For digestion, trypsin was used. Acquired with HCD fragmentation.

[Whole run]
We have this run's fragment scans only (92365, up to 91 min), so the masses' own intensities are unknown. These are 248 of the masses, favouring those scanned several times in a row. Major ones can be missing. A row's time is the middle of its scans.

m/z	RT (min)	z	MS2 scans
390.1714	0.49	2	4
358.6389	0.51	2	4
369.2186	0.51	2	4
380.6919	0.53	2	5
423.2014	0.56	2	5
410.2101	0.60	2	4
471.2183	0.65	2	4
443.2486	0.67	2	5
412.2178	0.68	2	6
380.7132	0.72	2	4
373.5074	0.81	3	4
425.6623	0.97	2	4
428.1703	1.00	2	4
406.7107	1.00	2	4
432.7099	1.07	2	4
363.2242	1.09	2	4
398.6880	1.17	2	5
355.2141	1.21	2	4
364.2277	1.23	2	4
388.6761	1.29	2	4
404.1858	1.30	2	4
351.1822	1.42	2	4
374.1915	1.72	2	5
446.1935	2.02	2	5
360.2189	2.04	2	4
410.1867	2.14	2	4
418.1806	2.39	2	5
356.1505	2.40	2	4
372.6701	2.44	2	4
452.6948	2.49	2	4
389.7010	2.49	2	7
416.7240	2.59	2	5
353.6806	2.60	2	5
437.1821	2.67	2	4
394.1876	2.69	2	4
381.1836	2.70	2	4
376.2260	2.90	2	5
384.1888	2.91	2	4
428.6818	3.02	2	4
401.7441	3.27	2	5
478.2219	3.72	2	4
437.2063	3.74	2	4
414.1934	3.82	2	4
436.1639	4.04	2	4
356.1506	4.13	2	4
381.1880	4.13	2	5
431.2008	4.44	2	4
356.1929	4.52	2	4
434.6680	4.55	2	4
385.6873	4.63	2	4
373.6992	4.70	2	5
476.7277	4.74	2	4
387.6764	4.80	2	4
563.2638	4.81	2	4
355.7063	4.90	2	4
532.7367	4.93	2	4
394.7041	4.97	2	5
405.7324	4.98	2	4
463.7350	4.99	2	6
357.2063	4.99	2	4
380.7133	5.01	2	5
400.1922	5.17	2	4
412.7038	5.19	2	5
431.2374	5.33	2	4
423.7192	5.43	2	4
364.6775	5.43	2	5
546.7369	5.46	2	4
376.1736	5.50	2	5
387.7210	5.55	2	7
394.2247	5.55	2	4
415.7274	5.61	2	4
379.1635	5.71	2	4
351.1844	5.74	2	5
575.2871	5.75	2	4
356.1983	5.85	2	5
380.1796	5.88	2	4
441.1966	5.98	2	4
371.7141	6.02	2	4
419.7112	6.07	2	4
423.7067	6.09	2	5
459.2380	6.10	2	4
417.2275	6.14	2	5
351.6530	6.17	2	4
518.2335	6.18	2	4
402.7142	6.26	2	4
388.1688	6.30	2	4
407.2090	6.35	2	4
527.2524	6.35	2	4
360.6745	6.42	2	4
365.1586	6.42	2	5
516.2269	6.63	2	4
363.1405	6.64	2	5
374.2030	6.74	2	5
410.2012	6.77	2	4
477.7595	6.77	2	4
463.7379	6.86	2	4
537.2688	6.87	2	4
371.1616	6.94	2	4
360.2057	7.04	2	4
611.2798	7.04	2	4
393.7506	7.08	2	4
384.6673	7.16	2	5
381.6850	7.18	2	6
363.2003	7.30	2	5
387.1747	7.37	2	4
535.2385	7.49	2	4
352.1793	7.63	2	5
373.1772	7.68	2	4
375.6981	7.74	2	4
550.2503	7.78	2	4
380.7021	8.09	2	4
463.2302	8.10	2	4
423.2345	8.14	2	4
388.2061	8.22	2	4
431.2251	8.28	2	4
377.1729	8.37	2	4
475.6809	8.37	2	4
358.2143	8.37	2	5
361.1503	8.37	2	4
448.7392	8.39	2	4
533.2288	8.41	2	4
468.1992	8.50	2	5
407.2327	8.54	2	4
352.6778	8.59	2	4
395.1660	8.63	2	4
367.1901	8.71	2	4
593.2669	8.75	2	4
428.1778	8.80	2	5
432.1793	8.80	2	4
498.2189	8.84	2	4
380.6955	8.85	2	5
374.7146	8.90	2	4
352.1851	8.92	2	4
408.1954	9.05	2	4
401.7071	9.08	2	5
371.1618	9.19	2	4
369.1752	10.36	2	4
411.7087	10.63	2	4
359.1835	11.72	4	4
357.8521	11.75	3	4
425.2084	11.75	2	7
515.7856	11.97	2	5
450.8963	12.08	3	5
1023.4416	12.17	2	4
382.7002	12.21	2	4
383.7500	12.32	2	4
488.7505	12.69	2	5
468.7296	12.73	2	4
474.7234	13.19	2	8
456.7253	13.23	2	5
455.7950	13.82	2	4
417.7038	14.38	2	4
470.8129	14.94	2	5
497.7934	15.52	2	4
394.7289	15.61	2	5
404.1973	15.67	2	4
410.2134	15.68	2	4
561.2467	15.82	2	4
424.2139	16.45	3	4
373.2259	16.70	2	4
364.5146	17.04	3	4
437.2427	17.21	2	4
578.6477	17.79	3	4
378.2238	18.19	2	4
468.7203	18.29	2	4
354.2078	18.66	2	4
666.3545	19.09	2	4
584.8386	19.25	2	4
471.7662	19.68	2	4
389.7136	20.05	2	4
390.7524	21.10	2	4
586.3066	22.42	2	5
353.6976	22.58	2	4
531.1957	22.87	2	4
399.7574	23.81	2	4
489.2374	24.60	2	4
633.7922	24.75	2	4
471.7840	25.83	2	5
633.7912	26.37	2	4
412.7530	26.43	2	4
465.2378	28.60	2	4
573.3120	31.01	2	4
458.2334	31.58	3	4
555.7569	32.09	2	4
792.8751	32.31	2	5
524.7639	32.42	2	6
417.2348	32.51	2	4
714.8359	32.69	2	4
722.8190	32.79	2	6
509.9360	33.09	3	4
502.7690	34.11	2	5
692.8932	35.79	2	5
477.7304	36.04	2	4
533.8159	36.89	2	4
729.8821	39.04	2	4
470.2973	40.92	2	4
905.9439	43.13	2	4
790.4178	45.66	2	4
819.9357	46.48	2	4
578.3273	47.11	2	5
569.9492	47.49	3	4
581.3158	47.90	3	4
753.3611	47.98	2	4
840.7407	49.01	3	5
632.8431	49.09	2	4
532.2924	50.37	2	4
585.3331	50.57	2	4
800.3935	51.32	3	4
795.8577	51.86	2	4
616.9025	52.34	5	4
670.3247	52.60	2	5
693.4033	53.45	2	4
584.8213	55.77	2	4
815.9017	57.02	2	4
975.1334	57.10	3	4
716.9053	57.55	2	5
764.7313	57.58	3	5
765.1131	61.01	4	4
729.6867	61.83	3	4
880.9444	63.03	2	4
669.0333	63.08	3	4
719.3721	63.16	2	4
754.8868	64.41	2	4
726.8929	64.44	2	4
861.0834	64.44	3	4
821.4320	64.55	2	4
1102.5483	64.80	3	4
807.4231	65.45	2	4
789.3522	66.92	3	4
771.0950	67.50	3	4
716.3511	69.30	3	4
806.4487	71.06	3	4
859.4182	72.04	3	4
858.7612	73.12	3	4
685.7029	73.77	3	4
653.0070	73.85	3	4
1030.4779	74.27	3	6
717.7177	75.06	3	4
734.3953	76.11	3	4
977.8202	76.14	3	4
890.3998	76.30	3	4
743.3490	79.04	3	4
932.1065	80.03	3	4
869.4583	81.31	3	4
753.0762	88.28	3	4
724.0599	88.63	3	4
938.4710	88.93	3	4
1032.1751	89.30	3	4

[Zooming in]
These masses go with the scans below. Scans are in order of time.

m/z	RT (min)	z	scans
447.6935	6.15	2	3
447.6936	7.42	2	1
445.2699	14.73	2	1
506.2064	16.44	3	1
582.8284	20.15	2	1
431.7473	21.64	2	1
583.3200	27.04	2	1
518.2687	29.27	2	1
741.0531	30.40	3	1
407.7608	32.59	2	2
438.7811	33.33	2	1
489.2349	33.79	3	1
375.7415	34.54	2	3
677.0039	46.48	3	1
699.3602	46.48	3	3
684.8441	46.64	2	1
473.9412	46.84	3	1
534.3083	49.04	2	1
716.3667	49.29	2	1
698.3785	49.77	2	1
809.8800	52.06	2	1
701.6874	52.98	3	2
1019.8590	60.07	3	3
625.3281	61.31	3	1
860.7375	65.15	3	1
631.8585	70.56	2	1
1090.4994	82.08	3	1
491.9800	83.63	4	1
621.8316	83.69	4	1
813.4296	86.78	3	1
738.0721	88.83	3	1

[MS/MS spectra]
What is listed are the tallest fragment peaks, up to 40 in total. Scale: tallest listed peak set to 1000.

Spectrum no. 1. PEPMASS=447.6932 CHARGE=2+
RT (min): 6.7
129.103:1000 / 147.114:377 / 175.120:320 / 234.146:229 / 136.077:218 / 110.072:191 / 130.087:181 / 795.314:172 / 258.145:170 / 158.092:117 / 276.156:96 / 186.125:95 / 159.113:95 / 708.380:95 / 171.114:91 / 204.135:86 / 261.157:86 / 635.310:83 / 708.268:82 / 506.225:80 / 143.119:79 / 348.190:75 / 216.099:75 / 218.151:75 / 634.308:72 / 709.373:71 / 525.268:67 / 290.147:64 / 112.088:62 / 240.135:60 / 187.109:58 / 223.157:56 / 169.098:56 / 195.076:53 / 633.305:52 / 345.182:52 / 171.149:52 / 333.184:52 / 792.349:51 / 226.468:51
Peptide matches: {"VSSDESDR": "98%"}
Marked peaks:
immonium R-NH3 112.088
y1-NH3 158.092
a2 159.113
b2-H2O 169.098
y1 175.120
b2 187.109
y2 290.147
y4 506.225
y7 795.314

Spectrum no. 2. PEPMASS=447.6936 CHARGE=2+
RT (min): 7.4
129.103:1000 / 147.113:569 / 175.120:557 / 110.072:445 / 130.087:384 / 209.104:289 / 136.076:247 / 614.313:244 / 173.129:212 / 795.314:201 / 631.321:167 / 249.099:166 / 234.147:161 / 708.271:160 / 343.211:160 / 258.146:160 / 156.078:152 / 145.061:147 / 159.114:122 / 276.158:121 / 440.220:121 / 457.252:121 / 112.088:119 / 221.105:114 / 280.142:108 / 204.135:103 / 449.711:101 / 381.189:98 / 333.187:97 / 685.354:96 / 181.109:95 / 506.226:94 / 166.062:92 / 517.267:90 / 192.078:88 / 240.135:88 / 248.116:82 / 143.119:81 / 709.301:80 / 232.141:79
Same precursor as scan 1. The peaks in common include scan 1's y1, y4 and y7.
Peptide matches: {"VSSDESDR": "90%"}
Marked peaks:
immonium R-NH3 112.088
a2 159.114
y1 175.120
y4 506.226
y6 708.271
y7 795.314

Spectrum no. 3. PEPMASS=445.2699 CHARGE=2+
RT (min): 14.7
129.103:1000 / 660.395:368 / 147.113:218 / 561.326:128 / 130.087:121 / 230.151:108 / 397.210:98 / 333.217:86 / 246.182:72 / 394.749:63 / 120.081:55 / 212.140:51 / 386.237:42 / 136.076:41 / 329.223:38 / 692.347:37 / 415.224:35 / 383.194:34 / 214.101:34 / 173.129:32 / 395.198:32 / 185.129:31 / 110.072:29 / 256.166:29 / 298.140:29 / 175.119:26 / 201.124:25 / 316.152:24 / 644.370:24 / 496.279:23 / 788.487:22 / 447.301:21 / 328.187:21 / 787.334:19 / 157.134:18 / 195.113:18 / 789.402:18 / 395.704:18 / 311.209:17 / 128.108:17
Peptide matches: {"TKVDISVK": "90%"}
Marked peaks:
y1-H2O 129.103
y1-NH3 130.087
y1 147.113
internal IS-CO 173.129
internal IS 201.124
b2-H2O 212.140
b2 230.151
y2 246.182
internal DIS-H2O 298.140
b3-H2O 311.209
internal DIS 316.152
internal VDI 328.187
b3 329.223
y3 333.217
y7-NH3^2 386.237
y7^2 394.749
internal VDIS 415.224
y5 561.326
b6 644.370
y6 660.395
y7 788.487

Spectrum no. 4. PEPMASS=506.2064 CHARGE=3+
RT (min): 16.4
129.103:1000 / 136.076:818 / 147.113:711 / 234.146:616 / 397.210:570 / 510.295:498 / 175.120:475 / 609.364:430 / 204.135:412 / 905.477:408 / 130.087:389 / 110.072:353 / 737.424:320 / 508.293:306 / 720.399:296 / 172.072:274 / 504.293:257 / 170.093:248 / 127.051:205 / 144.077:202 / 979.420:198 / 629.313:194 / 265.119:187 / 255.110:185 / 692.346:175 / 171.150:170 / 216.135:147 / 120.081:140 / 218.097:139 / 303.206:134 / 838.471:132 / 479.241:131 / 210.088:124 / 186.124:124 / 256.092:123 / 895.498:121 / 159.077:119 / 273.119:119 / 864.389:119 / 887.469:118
Peptide matches: {"NMYEDGDEEMKR": "90%"}
Marked peaks:
immonium Y 136.076
y1 175.120
a2 218.097
y5 692.346
y7 864.389
y8 979.420
Likely co-fragmented peptide: NGTQVLYSK (2+, m/z 505.27): y1 147.113, b2 172.072, y2 234.146, b3 273.119, y3 397.210, y4 510.295, y5 609.364, y6 737.424, y7 838.471

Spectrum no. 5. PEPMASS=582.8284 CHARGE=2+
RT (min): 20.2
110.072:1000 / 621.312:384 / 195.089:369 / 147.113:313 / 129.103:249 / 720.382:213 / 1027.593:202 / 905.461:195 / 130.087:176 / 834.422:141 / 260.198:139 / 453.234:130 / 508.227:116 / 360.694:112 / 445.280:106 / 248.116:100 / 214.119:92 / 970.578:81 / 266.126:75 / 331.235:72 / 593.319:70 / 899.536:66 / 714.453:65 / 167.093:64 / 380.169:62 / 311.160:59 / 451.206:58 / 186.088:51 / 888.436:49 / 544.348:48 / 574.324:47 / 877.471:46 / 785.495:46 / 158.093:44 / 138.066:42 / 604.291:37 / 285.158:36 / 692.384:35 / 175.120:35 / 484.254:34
Peptide matches: {"HGANAGLVNALK": "99%"}
Marked peaks:
immonium H 110.072
y1-H2O 129.103
y1-NH3 130.087
y1 147.113
internal AN-CO 158.093
a2 167.093
internal AN 186.088
b2 195.089
internal VN 214.119
b3-H2O 248.116
y2 260.198
b3 266.126
internal VNA 285.158
b7^2 311.160
y3 331.235
b8^2 360.694
b4 380.169
y4 445.280
b5 451.206
b10^2 453.234
b6 508.227
y5 544.348
a7 593.319
b7-NH3 604.291
b7 621.312
a8 692.384
y7 714.453
b8 720.382
y8 785.495
b9 834.422
a10 877.471
b10-NH3 888.436
y9 899.536
b10 905.461
y10 970.578
y11 1027.593

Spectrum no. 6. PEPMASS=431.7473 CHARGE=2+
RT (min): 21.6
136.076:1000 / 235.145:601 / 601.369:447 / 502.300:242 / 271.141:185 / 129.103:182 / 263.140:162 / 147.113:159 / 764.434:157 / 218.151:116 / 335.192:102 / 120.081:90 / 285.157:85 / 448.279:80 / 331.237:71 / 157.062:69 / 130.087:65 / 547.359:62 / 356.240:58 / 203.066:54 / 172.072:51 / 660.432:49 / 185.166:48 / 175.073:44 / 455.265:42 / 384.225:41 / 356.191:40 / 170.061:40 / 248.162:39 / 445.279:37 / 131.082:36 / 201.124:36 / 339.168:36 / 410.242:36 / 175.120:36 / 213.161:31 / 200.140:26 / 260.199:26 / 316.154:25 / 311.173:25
Peptide matches: {"SDIVISTK": "90%"}
Marked peaks:
y1-H2O 129.103
y1-NH3 130.087
y1 147.113
a2 175.073
b2 203.066
y2 248.162
b3 316.154
y3 335.192
y4 448.279
y6 660.432

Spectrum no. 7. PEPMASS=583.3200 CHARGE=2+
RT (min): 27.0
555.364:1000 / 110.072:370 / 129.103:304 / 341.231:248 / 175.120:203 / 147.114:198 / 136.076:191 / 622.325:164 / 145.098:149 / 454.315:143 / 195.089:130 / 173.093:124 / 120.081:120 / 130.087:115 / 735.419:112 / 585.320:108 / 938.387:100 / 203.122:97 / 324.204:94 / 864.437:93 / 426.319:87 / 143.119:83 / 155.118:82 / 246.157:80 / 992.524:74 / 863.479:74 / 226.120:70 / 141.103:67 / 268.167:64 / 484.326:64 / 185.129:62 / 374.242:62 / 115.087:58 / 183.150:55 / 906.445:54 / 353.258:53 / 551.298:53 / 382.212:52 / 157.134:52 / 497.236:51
Peptide matches: {"HGAN(deam)AGLVNALK": "40%", "HGANAGLVN(deam)ALK": "25%", "something else": "35%"}
The peaks do not settle the modification site.
Marked peaks for the first candidate:
immonium H 110.072
y1-H2O 129.103
y1-NH3 130.087
y1 147.114
b2 195.089
b10 906.445

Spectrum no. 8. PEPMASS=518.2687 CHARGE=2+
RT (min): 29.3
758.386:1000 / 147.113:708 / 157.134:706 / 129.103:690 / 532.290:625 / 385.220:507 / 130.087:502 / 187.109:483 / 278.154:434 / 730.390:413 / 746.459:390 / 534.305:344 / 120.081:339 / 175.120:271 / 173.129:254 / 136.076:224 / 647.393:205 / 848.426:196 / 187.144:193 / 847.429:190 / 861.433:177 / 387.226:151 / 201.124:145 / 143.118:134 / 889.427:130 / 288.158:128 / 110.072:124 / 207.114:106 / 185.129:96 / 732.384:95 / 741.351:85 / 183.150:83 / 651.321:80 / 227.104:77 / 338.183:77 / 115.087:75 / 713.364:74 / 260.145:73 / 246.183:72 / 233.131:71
Peptide matches: {"RLDFPEMK": "99%"}
Marked peaks:
immonium F 120.081
y1-H2O 129.103
y1-NH3 130.087
y1 147.113
internal PE 227.104
y2-H2O 260.145
y2 278.154
b3 385.220
b4 532.290
y5 651.321
a6 730.390
b6 758.386
a7 861.433
b7 889.427

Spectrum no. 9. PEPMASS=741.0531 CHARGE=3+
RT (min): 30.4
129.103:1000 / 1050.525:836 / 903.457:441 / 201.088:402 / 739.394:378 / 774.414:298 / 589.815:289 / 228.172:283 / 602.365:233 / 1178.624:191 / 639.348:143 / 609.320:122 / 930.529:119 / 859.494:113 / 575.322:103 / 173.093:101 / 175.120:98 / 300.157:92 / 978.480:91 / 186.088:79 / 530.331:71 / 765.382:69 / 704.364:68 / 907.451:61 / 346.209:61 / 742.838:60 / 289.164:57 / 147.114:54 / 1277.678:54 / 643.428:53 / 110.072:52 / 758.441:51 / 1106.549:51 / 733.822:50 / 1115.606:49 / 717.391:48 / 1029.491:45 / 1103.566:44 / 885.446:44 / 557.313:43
Peptide matches: {"VMIHQPSGGAQGQATDIAIQAK": "90%"}
Marked peaks:
immonium H 110.072
y1-H2O 129.103
y1 147.114
y3 346.209
y5 530.331
b5 609.320
y7 758.441
y8 859.494
b9 907.451
y9 930.529
b10 978.480
b11 1106.549
y11 1115.606

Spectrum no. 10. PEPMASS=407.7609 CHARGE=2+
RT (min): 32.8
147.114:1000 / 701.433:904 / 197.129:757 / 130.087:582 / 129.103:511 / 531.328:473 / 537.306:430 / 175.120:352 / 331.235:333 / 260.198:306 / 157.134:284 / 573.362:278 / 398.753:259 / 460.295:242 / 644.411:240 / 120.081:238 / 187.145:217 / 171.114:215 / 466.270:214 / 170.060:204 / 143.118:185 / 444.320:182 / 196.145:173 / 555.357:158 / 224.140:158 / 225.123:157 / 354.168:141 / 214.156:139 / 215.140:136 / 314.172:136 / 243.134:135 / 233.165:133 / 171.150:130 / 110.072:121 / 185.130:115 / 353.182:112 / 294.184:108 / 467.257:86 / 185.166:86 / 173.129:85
Peptide matches: {"IGLATALR": "70%", "IGLATAIR": "30%"}
The sequence fits with Ile and with Leu.
Marked peaks for the first candidate:
a2 143.118
b2 171.114
y1 175.120
y4 460.295
y5 531.328
y6 644.411
y7 701.433

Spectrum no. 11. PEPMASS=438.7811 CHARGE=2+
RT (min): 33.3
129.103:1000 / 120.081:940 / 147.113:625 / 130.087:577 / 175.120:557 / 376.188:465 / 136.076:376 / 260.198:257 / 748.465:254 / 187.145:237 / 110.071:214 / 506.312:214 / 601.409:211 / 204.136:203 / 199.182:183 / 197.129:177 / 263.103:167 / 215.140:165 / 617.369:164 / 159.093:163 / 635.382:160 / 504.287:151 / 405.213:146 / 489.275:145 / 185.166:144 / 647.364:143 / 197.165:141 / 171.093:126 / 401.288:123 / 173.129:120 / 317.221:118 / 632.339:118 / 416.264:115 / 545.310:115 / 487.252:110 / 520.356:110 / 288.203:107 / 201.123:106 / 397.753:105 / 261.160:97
Peptide matches: {"KLDFLIK": "90%", "KIDIFLK": "10%"}
More than one peptide fits the precursor and some of the fragments.
Marked peaks for the first candidate:
immonium F 120.081
y1-H2O 129.103
y1-NH3 130.087
y1 147.113
y2 260.198
internal LDF 376.188
internal LDFL 489.275
b4 504.287
y4 520.356
b5 617.369
y5 635.382
y6 748.465

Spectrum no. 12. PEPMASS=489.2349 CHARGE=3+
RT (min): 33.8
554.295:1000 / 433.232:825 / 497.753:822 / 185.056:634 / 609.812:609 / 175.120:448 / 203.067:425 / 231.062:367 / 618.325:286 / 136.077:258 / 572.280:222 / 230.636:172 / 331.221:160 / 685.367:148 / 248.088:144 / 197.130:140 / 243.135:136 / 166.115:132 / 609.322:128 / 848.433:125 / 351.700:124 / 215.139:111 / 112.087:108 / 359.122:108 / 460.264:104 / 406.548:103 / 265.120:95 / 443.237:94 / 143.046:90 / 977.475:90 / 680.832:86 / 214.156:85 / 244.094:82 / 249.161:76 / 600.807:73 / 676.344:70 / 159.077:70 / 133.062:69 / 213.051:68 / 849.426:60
Peptide matches: {"DDQLEYLEERR": "99%"}
Marked peaks:
immonium R-NH3 112.087
immonium Y 136.077
y2^2 166.115
y1 175.120
a2 203.067
b2-H2O 213.051
internal LE-CO 215.139
y3^2 230.636
b2 231.062
internal LE 243.135
internal DQ 244.094
y2 331.221
y5^2 351.700
b3 359.122
y6^2 433.232
y3-NH3 443.237
y3 460.264
y7^2 497.753
y8^2 554.295
y4-NH3 572.280
y9-H2O^2 609.322
y9-NH3^2 609.812
y9^2 618.325
y5-NH3 685.367
y6-NH3 848.433
y7-NH3 977.475

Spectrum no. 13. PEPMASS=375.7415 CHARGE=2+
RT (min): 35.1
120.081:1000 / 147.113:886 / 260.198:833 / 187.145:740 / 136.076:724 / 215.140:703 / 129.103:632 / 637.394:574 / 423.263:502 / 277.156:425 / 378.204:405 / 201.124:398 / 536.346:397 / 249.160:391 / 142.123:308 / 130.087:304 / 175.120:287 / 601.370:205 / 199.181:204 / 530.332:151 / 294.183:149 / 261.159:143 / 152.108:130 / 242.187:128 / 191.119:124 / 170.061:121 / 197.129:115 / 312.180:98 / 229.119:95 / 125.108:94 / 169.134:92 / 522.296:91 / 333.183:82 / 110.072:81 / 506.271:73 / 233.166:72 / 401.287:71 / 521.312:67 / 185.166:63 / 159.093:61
Peptide matches: {"IIPLTPP": "20%", "LLPLTPP": "20%", "something else": "60%"}
The sequence fits with Ile and with Leu.
Marked peaks for the first candidate:
a2 199.181
y6 637.394

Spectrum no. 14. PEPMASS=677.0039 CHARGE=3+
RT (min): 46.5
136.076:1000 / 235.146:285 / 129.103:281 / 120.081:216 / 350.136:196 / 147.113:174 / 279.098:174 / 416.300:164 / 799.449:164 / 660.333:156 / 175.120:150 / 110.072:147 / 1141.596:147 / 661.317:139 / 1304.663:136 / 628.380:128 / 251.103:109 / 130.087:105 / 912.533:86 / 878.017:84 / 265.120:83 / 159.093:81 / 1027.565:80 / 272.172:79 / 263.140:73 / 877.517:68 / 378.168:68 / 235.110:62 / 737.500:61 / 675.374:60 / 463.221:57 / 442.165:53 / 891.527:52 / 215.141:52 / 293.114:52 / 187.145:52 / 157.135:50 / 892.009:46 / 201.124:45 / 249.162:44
Peptide matches: {"VYDYALYNDLGNPDLRK": "99%"}
Marked peaks:
y1-H2O 129.103
y1-NH3 130.087
immonium Y 136.076
y1 147.113
internal YA 235.110
a2 235.146
internal YD-CO 251.103
b2 263.140
internal YD 279.098
internal DYA 350.136
b3 378.168
y3 416.300
internal YDY 442.165
internal DYAL 463.221
y5 628.380
y7 799.449
y8 912.533
y9 1027.565
y10 1141.596
y11 1304.663

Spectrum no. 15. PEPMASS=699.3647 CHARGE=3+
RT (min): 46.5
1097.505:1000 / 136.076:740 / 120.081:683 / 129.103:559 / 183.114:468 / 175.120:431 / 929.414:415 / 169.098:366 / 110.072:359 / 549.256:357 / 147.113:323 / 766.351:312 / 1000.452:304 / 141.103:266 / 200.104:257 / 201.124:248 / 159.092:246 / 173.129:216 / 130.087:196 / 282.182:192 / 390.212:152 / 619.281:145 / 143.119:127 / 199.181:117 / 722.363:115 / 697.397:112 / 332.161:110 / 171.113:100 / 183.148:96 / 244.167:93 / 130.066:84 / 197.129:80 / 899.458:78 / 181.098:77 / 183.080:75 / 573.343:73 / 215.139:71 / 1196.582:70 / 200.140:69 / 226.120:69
Peptide matches: {"STVKNAVVTVPAYFNDSQR": "90%"}
Marked peaks:
immonium F 120.081
immonium Y 136.076
internal PA-CO 141.103
internal AV-CO 143.119
internal PA 169.098
internal AV 171.113
internal TV-CO 173.129
y1 175.120
internal TV-H2O 183.114
internal VP 197.129
internal TV 201.124
internal PAY 332.161
y3 390.212
y9^2 549.256
y5 619.281
y6 766.351
y7 929.414
y8 1000.452
y9 1097.505
y10 1196.582

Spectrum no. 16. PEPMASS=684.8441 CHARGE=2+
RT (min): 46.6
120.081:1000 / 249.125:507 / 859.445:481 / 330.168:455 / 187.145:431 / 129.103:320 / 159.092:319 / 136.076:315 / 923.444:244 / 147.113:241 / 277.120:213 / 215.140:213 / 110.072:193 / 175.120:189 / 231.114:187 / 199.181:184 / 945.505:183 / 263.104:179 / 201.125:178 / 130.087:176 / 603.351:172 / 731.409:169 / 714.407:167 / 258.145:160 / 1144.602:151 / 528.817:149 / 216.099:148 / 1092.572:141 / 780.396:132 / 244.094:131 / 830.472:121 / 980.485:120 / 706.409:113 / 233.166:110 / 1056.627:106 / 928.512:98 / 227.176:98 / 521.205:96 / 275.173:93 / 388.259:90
Peptide matches: {"EFFDVQSQIQK": "99%"}
Marked peaks:
immonium F 120.081
y1-H2O 129.103
y1-NH3 130.087
y1 147.113
a2 249.125
y2-NH3 258.145
y2 275.173
b2 277.120
y3 388.259
b4-H2O 521.205
y5 603.351
y6 731.409
y7 830.472
y8 945.505
y9 1092.572

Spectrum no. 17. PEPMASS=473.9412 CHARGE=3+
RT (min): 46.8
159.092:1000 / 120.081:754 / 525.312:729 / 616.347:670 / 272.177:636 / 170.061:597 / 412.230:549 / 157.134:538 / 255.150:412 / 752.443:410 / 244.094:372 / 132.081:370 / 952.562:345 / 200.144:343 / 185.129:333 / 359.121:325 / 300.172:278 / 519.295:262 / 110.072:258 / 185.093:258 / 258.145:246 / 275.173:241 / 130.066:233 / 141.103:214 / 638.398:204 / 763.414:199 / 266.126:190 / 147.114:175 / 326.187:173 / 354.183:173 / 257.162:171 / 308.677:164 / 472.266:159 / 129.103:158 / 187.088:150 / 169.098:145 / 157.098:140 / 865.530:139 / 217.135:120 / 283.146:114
Peptide matches: {"WLAPSINLLHQK": "99%"}
Marked peaks:
immonium H 110.072
y1-H2O 129.103
internal AP-CO 141.103
y1 147.114
internal PS-CO 157.098
internal LA-CO 157.134
immonium W 159.092
internal AP 169.098
internal PS 185.093
internal LA 185.129
y2-H2O 257.162
y2-NH3 258.145
internal HQ 266.126
a2 272.177
y2 275.173
b2 300.172
y3 412.230
y4 525.312
y5 638.398
y6 752.443
y7 865.530
y8 952.562

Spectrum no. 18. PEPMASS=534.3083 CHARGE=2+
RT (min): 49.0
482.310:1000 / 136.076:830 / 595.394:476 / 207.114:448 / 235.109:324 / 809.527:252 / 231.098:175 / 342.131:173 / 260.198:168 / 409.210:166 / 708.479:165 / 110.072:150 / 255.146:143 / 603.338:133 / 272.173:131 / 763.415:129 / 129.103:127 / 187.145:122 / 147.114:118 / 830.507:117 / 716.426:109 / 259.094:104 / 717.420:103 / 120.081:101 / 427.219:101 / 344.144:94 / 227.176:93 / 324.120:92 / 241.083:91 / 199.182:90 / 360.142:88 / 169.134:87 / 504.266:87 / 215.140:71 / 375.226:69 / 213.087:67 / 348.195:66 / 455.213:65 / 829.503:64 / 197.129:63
Peptide matches: {"EETILPLPR": "99%"}
Marked peaks:
internal TI-CO 187.145
internal TI-H2O 197.129
internal IL-CO 199.182
internal TI 215.140
internal IL 227.176
a2 231.098
b2-H2O 241.083
y2-NH3 255.146
b2 259.094
y2 272.173
b3-H2O 342.131
b3 360.142
b4-H2O 455.213
y4 482.310
y5 595.394
y6 708.479
y7 809.527

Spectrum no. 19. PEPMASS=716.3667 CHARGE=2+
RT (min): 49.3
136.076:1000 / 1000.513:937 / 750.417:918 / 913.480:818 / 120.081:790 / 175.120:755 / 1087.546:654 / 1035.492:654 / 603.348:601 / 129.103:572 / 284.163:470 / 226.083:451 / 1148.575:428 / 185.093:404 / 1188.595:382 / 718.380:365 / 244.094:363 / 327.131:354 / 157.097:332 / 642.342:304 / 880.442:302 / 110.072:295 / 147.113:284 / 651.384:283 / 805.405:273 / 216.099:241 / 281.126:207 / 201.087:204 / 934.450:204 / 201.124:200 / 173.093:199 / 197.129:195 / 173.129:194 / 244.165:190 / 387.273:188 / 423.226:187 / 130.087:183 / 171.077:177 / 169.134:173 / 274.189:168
Peptide matches: {"SPVITEYPWSPR": "99%"}
Marked peaks:
immonium Y 136.076
a2 157.097
y1 175.120
b2 185.093
b3 284.163
y5 642.342
y6 805.405
y7 934.450
y8 1035.492
y9 1148.575
Likely co-fragmented peptide: ENTSSYFSELVR (2+, m/z 716.34): b2 244.094, y2 274.189, y3 387.273, y5 603.348, y6 750.417, y7 913.480, y8 1000.513, y9 1087.546, y10 1188.595

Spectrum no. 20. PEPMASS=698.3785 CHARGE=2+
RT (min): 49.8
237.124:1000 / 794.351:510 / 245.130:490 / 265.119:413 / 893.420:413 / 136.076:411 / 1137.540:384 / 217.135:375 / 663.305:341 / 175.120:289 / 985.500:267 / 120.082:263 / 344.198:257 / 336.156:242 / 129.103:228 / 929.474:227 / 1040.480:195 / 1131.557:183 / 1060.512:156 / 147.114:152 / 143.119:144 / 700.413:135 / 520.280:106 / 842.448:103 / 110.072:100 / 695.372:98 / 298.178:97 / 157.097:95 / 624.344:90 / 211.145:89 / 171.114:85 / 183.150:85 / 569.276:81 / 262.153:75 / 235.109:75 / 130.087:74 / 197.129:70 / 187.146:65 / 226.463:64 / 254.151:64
Peptide matches: {"SPLLPPLAETDSR": "30%", "something else": "70%"}
Marked peaks:
a2 157.097
y1 175.120
y2 262.153
b3 298.178
y9 985.500
Likely co-fragmented peptide: TYAMSFASNYLK (2+, m/z 698.34): y1 147.114, b2 265.119, b3 336.156, y6 695.372, y8 929.474, y9 1060.512, y10 1131.557

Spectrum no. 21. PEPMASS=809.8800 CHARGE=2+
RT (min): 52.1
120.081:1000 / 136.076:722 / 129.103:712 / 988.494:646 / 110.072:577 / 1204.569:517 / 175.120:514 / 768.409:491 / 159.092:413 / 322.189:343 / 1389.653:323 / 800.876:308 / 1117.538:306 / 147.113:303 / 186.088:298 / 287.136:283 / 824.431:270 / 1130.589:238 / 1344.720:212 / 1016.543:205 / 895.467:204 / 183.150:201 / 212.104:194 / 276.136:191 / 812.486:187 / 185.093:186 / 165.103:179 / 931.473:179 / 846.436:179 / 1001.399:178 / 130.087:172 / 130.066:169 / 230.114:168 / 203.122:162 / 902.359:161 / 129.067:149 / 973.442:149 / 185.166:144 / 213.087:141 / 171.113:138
Peptide matches: {"QTGQSEGYGFLEFR": "99%"}
Marked peaks:
immonium F 120.081
immonium Y 136.076
y1 175.120
internal GQ 186.088
b2-H2O 212.104
b2-NH3 213.087
b2 230.114
b3 287.136
y2 322.189
y6 768.409
prec-H2O^2 800.876
y7 931.473
y8 988.494
y9 1117.538
y10 1204.569
y12 1389.653

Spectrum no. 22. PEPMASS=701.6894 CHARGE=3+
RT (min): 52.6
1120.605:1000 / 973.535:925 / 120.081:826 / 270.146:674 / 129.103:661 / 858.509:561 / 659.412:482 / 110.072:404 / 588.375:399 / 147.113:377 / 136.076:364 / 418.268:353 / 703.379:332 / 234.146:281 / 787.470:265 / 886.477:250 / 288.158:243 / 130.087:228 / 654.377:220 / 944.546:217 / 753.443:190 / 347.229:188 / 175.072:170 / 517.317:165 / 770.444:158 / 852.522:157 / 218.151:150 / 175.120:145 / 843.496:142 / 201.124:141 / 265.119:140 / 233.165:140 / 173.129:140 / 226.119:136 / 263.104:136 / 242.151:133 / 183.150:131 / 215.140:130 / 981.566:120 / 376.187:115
Peptide matches: {"LPDKYENDFEVVHWLAK": "90%"}
Marked peaks:
immonium H 110.072
immonium F 120.081
y1-H2O 129.103
y1-NH3 130.087
immonium Y 136.076
y1 147.113
a2 183.150
y2-NH3 201.124
y2 218.151
internal FEV 376.187
y4 517.317
y5 654.377
y6 753.443
y7 852.522
y8 981.566

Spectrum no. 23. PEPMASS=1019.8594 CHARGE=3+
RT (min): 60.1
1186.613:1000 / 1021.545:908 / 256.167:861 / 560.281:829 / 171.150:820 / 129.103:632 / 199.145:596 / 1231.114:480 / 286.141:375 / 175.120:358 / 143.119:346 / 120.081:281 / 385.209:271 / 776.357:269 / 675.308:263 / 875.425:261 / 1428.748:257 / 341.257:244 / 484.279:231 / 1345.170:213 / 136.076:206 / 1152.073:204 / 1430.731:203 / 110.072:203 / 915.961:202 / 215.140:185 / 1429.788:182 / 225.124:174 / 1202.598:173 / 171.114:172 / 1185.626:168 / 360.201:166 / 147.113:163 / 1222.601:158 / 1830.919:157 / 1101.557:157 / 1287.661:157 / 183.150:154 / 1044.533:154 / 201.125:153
Peptide matches: no confident match

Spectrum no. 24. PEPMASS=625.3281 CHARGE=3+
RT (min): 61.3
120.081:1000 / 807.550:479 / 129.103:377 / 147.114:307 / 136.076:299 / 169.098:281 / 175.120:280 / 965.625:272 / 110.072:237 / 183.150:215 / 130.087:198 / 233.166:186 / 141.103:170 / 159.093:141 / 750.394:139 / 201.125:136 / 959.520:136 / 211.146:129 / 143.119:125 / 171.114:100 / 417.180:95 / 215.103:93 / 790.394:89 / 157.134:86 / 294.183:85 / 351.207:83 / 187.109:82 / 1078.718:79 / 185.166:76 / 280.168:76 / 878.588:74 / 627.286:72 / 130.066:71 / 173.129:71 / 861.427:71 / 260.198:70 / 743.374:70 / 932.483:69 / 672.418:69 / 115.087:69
Peptide matches: {"VDMAVLNTAGTELNNAIK": "90%"}
Marked peaks:
y1-H2O 129.103
y1-NH3 130.087
y1 147.114
a2 187.109
b2 215.103
y2 260.198
y5^2 280.168
b4 417.180
b7 743.374
y9 959.520

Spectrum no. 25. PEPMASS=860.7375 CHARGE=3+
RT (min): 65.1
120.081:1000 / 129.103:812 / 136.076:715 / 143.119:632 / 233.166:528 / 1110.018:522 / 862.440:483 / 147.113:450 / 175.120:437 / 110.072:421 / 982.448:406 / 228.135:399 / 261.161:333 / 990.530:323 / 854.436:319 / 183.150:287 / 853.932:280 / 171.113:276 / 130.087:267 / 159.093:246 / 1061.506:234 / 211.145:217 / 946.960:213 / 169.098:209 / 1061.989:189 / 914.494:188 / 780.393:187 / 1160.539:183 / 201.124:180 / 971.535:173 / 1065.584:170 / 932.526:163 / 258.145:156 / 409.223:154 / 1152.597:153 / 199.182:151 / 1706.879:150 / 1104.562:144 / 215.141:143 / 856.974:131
Peptide matches: {"FITPSAPSFEEPLVNYNQDAYR with a sodium ion in place of a proton (+21.982 Da) (unlocalised)": "40%", "something else": "60%"}
Marked peaks:
immonium F 120.081
immonium Y 136.076
y1 175.120
a2 233.166
b2 261.161
y3 409.223
y16^2 982.448
y19^2 1110.018
y20^2 1160.539

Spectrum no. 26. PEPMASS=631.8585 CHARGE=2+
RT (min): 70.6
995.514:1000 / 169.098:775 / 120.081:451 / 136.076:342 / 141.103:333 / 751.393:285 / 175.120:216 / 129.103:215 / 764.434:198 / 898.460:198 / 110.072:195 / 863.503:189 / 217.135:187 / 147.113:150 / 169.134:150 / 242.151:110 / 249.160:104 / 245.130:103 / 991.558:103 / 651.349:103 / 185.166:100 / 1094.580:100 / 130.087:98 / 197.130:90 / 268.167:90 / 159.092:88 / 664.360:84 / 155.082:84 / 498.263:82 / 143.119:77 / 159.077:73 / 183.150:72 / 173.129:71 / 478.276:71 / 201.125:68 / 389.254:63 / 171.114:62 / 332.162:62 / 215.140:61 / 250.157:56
Peptide matches: {"SALQVLFDTLR": "99%"}
Marked peaks:
immonium F 120.081
b2 159.077
y1 175.120
y3 389.254
y5 651.349
y6 764.434
y7 863.503
y8 991.558
Likely co-fragmented peptide: APVPFSWVFGR (2+, m/z 631.84): b2 169.098, b3 268.167, y4 478.276, y5 664.360, y6 751.393, y7 898.460, y8 995.514, y9 1094.580

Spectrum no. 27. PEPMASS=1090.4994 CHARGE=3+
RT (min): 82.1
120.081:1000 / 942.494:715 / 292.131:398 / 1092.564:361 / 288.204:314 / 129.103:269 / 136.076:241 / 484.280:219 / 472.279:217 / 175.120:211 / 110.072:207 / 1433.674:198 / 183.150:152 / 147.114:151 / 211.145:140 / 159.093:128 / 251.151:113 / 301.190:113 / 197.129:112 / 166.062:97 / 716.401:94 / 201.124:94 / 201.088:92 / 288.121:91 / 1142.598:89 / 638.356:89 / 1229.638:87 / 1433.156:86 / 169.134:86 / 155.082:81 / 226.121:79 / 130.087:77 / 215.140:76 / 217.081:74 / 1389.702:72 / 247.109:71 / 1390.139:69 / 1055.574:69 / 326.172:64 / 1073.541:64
Peptide matches: {"SGFLSGDDEFDLDHTAEGFSSIPEAIEDIR": "90%"}
Marked peaks:
immonium H 110.072
immonium F 120.081
y1 175.120
internal IP-CO 183.150
internal AE 201.088
internal LS 201.124
internal IP 211.145
y2 288.204
b3 292.131
y6 716.401
y8 942.494
y9 1055.574
y10 1142.598
y11 1229.638
y26^2 1433.156

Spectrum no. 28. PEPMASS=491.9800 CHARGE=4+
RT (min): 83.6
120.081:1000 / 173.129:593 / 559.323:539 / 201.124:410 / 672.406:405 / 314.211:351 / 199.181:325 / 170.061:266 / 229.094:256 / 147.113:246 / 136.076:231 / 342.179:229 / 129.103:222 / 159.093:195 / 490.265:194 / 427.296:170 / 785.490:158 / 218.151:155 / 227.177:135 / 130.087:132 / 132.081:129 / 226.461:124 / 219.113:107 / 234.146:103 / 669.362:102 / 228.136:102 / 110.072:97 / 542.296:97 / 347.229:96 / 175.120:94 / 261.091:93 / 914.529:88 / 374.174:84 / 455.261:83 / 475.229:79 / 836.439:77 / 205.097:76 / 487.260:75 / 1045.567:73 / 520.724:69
Peptide matches: unknown
Some peaks fit a peptide that may have been co-isolated: TVLIMELINNIAK (3+, m/z 491.29): y1 147.113, b2 201.124, y2 218.151, y5 559.323, y6 672.406, y7 785.490, y8 914.529, y9 1045.567

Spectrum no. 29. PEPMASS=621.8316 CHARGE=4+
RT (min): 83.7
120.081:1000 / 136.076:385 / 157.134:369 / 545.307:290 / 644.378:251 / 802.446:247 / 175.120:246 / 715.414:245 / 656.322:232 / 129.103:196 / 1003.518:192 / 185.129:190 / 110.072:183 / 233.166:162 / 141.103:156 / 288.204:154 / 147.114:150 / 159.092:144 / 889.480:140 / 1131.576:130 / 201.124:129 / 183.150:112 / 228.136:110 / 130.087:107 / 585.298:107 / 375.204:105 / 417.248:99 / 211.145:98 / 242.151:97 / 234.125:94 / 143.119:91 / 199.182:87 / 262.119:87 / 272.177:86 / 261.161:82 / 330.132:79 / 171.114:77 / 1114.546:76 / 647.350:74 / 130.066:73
Peptide matches: {"ALEEAAAPLINFLQNSSAVQELR": "99%"}
Marked peaks:
immonium F 120.081
internal AV-CO 143.119
a2 157.134
internal AV 171.114
y1 175.120
internal PL-CO 183.150
b2 185.129
internal PL 211.145
internal IN 228.136
internal FL-CO 233.166
internal NF-CO 234.125
internal LQ 242.151
internal FL 261.161
internal NF 262.119
y2 288.204
internal EEA 330.132
internal INF 375.204
y3 417.248
y4 545.307
b6 585.298
y5 644.378
b7 656.322
y6 715.414
y7 802.446
y8 889.480
y9 1003.518
y10-NH3 1114.546
y10 1131.576

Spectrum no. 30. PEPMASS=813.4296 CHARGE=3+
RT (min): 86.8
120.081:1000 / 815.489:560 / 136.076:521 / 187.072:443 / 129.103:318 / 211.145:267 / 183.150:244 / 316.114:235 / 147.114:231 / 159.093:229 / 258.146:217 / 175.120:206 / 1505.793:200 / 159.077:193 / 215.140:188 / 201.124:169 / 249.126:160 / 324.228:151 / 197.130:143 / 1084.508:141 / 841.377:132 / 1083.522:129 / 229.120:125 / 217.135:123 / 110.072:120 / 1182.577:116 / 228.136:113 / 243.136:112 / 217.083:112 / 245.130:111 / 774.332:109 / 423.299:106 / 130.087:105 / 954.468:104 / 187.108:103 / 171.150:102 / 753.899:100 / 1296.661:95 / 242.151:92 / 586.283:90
Peptide matches: no peptide assigned

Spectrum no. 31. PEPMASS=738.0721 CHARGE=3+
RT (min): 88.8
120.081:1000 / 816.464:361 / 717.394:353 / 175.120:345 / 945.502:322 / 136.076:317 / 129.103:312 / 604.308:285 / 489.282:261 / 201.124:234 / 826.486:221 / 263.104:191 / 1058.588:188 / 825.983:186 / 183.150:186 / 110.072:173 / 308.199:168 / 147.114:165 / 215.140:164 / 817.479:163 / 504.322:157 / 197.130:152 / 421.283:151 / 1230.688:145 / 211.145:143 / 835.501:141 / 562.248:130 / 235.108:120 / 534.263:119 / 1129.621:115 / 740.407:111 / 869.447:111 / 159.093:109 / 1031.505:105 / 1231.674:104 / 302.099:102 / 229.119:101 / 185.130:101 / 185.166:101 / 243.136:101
Peptide matches: {"FDEGLPPILTALEVLDNSIR": "90%"}
Marked peaks:
immonium F 120.081
y1 175.120
internal LP-CO 183.150
internal AL 185.130
internal LT-H2O 197.130
internal SI 201.124
internal LP 211.145
internal LT 215.140
internal EV 229.119
a2 235.108
internal LE 243.136
b2 263.104
internal DEG 302.099
internal LPP 308.199
internal LPPI 421.283
y4 489.282
a5 534.263
b5 562.248
y5 604.308
y6 717.394
y7 816.464
y15-NH3^2 817.479
y15^2 825.983
y15^2+i 826.486
b8 869.447
y8 945.502
y9 1058.588
y10 1129.621
y11 1230.688

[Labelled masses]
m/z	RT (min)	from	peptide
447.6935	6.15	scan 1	VSSDESDR
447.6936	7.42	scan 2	VSSDESDR
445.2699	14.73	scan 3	TKVDISVK
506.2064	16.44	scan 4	NMYEDGDEEMKR
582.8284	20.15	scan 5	HGANAGLVNALK
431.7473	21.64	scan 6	SDIVISTK
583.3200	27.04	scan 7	HGAN(deam)AGLVNALK (only a guess)
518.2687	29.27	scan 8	RLDFPEMK
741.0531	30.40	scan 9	VMIHQPSGGAQGQATDIAIQAK
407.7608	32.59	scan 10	IGLATALR (I or L uncertain)
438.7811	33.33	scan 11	KLDFLIK
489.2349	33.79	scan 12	DDQLEYLEERR
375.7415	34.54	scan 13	IIPLTPP (only a guess)
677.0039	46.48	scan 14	VYDYALYNDLGNPDLRK
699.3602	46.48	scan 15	STVKNAVVTVPAYFNDSQR
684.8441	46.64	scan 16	EFFDVQSQIQK
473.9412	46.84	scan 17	WLAPSINLLHQK
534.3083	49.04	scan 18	EETILPLPR
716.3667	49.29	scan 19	SPVITEYPWSPR
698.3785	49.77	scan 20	SPLLPPLAETDSR (only a guess)
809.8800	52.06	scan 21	QTGQSEGYGFLEFR
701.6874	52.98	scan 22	LPDKYENDFEVVHWLAK
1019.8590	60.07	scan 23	unknown
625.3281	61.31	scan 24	VDMAVLNTAGTELNNAIK
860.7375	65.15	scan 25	FITPSAPSFEEPLVNYNQDAYR with a sodium ion in place of a proton (+21.982 Da); the site is not settled (only a guess)
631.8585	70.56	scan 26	SALQVLFDTLR
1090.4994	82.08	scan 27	SGFLSGDDEFDLDHTAEGFSSIPEAIEDIR
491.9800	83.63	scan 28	unknown
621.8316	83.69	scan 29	ALEEAAAPLINFLQNSSAVQELR
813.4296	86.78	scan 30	unknown
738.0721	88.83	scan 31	FDEGLPPILTALEVLDNSIR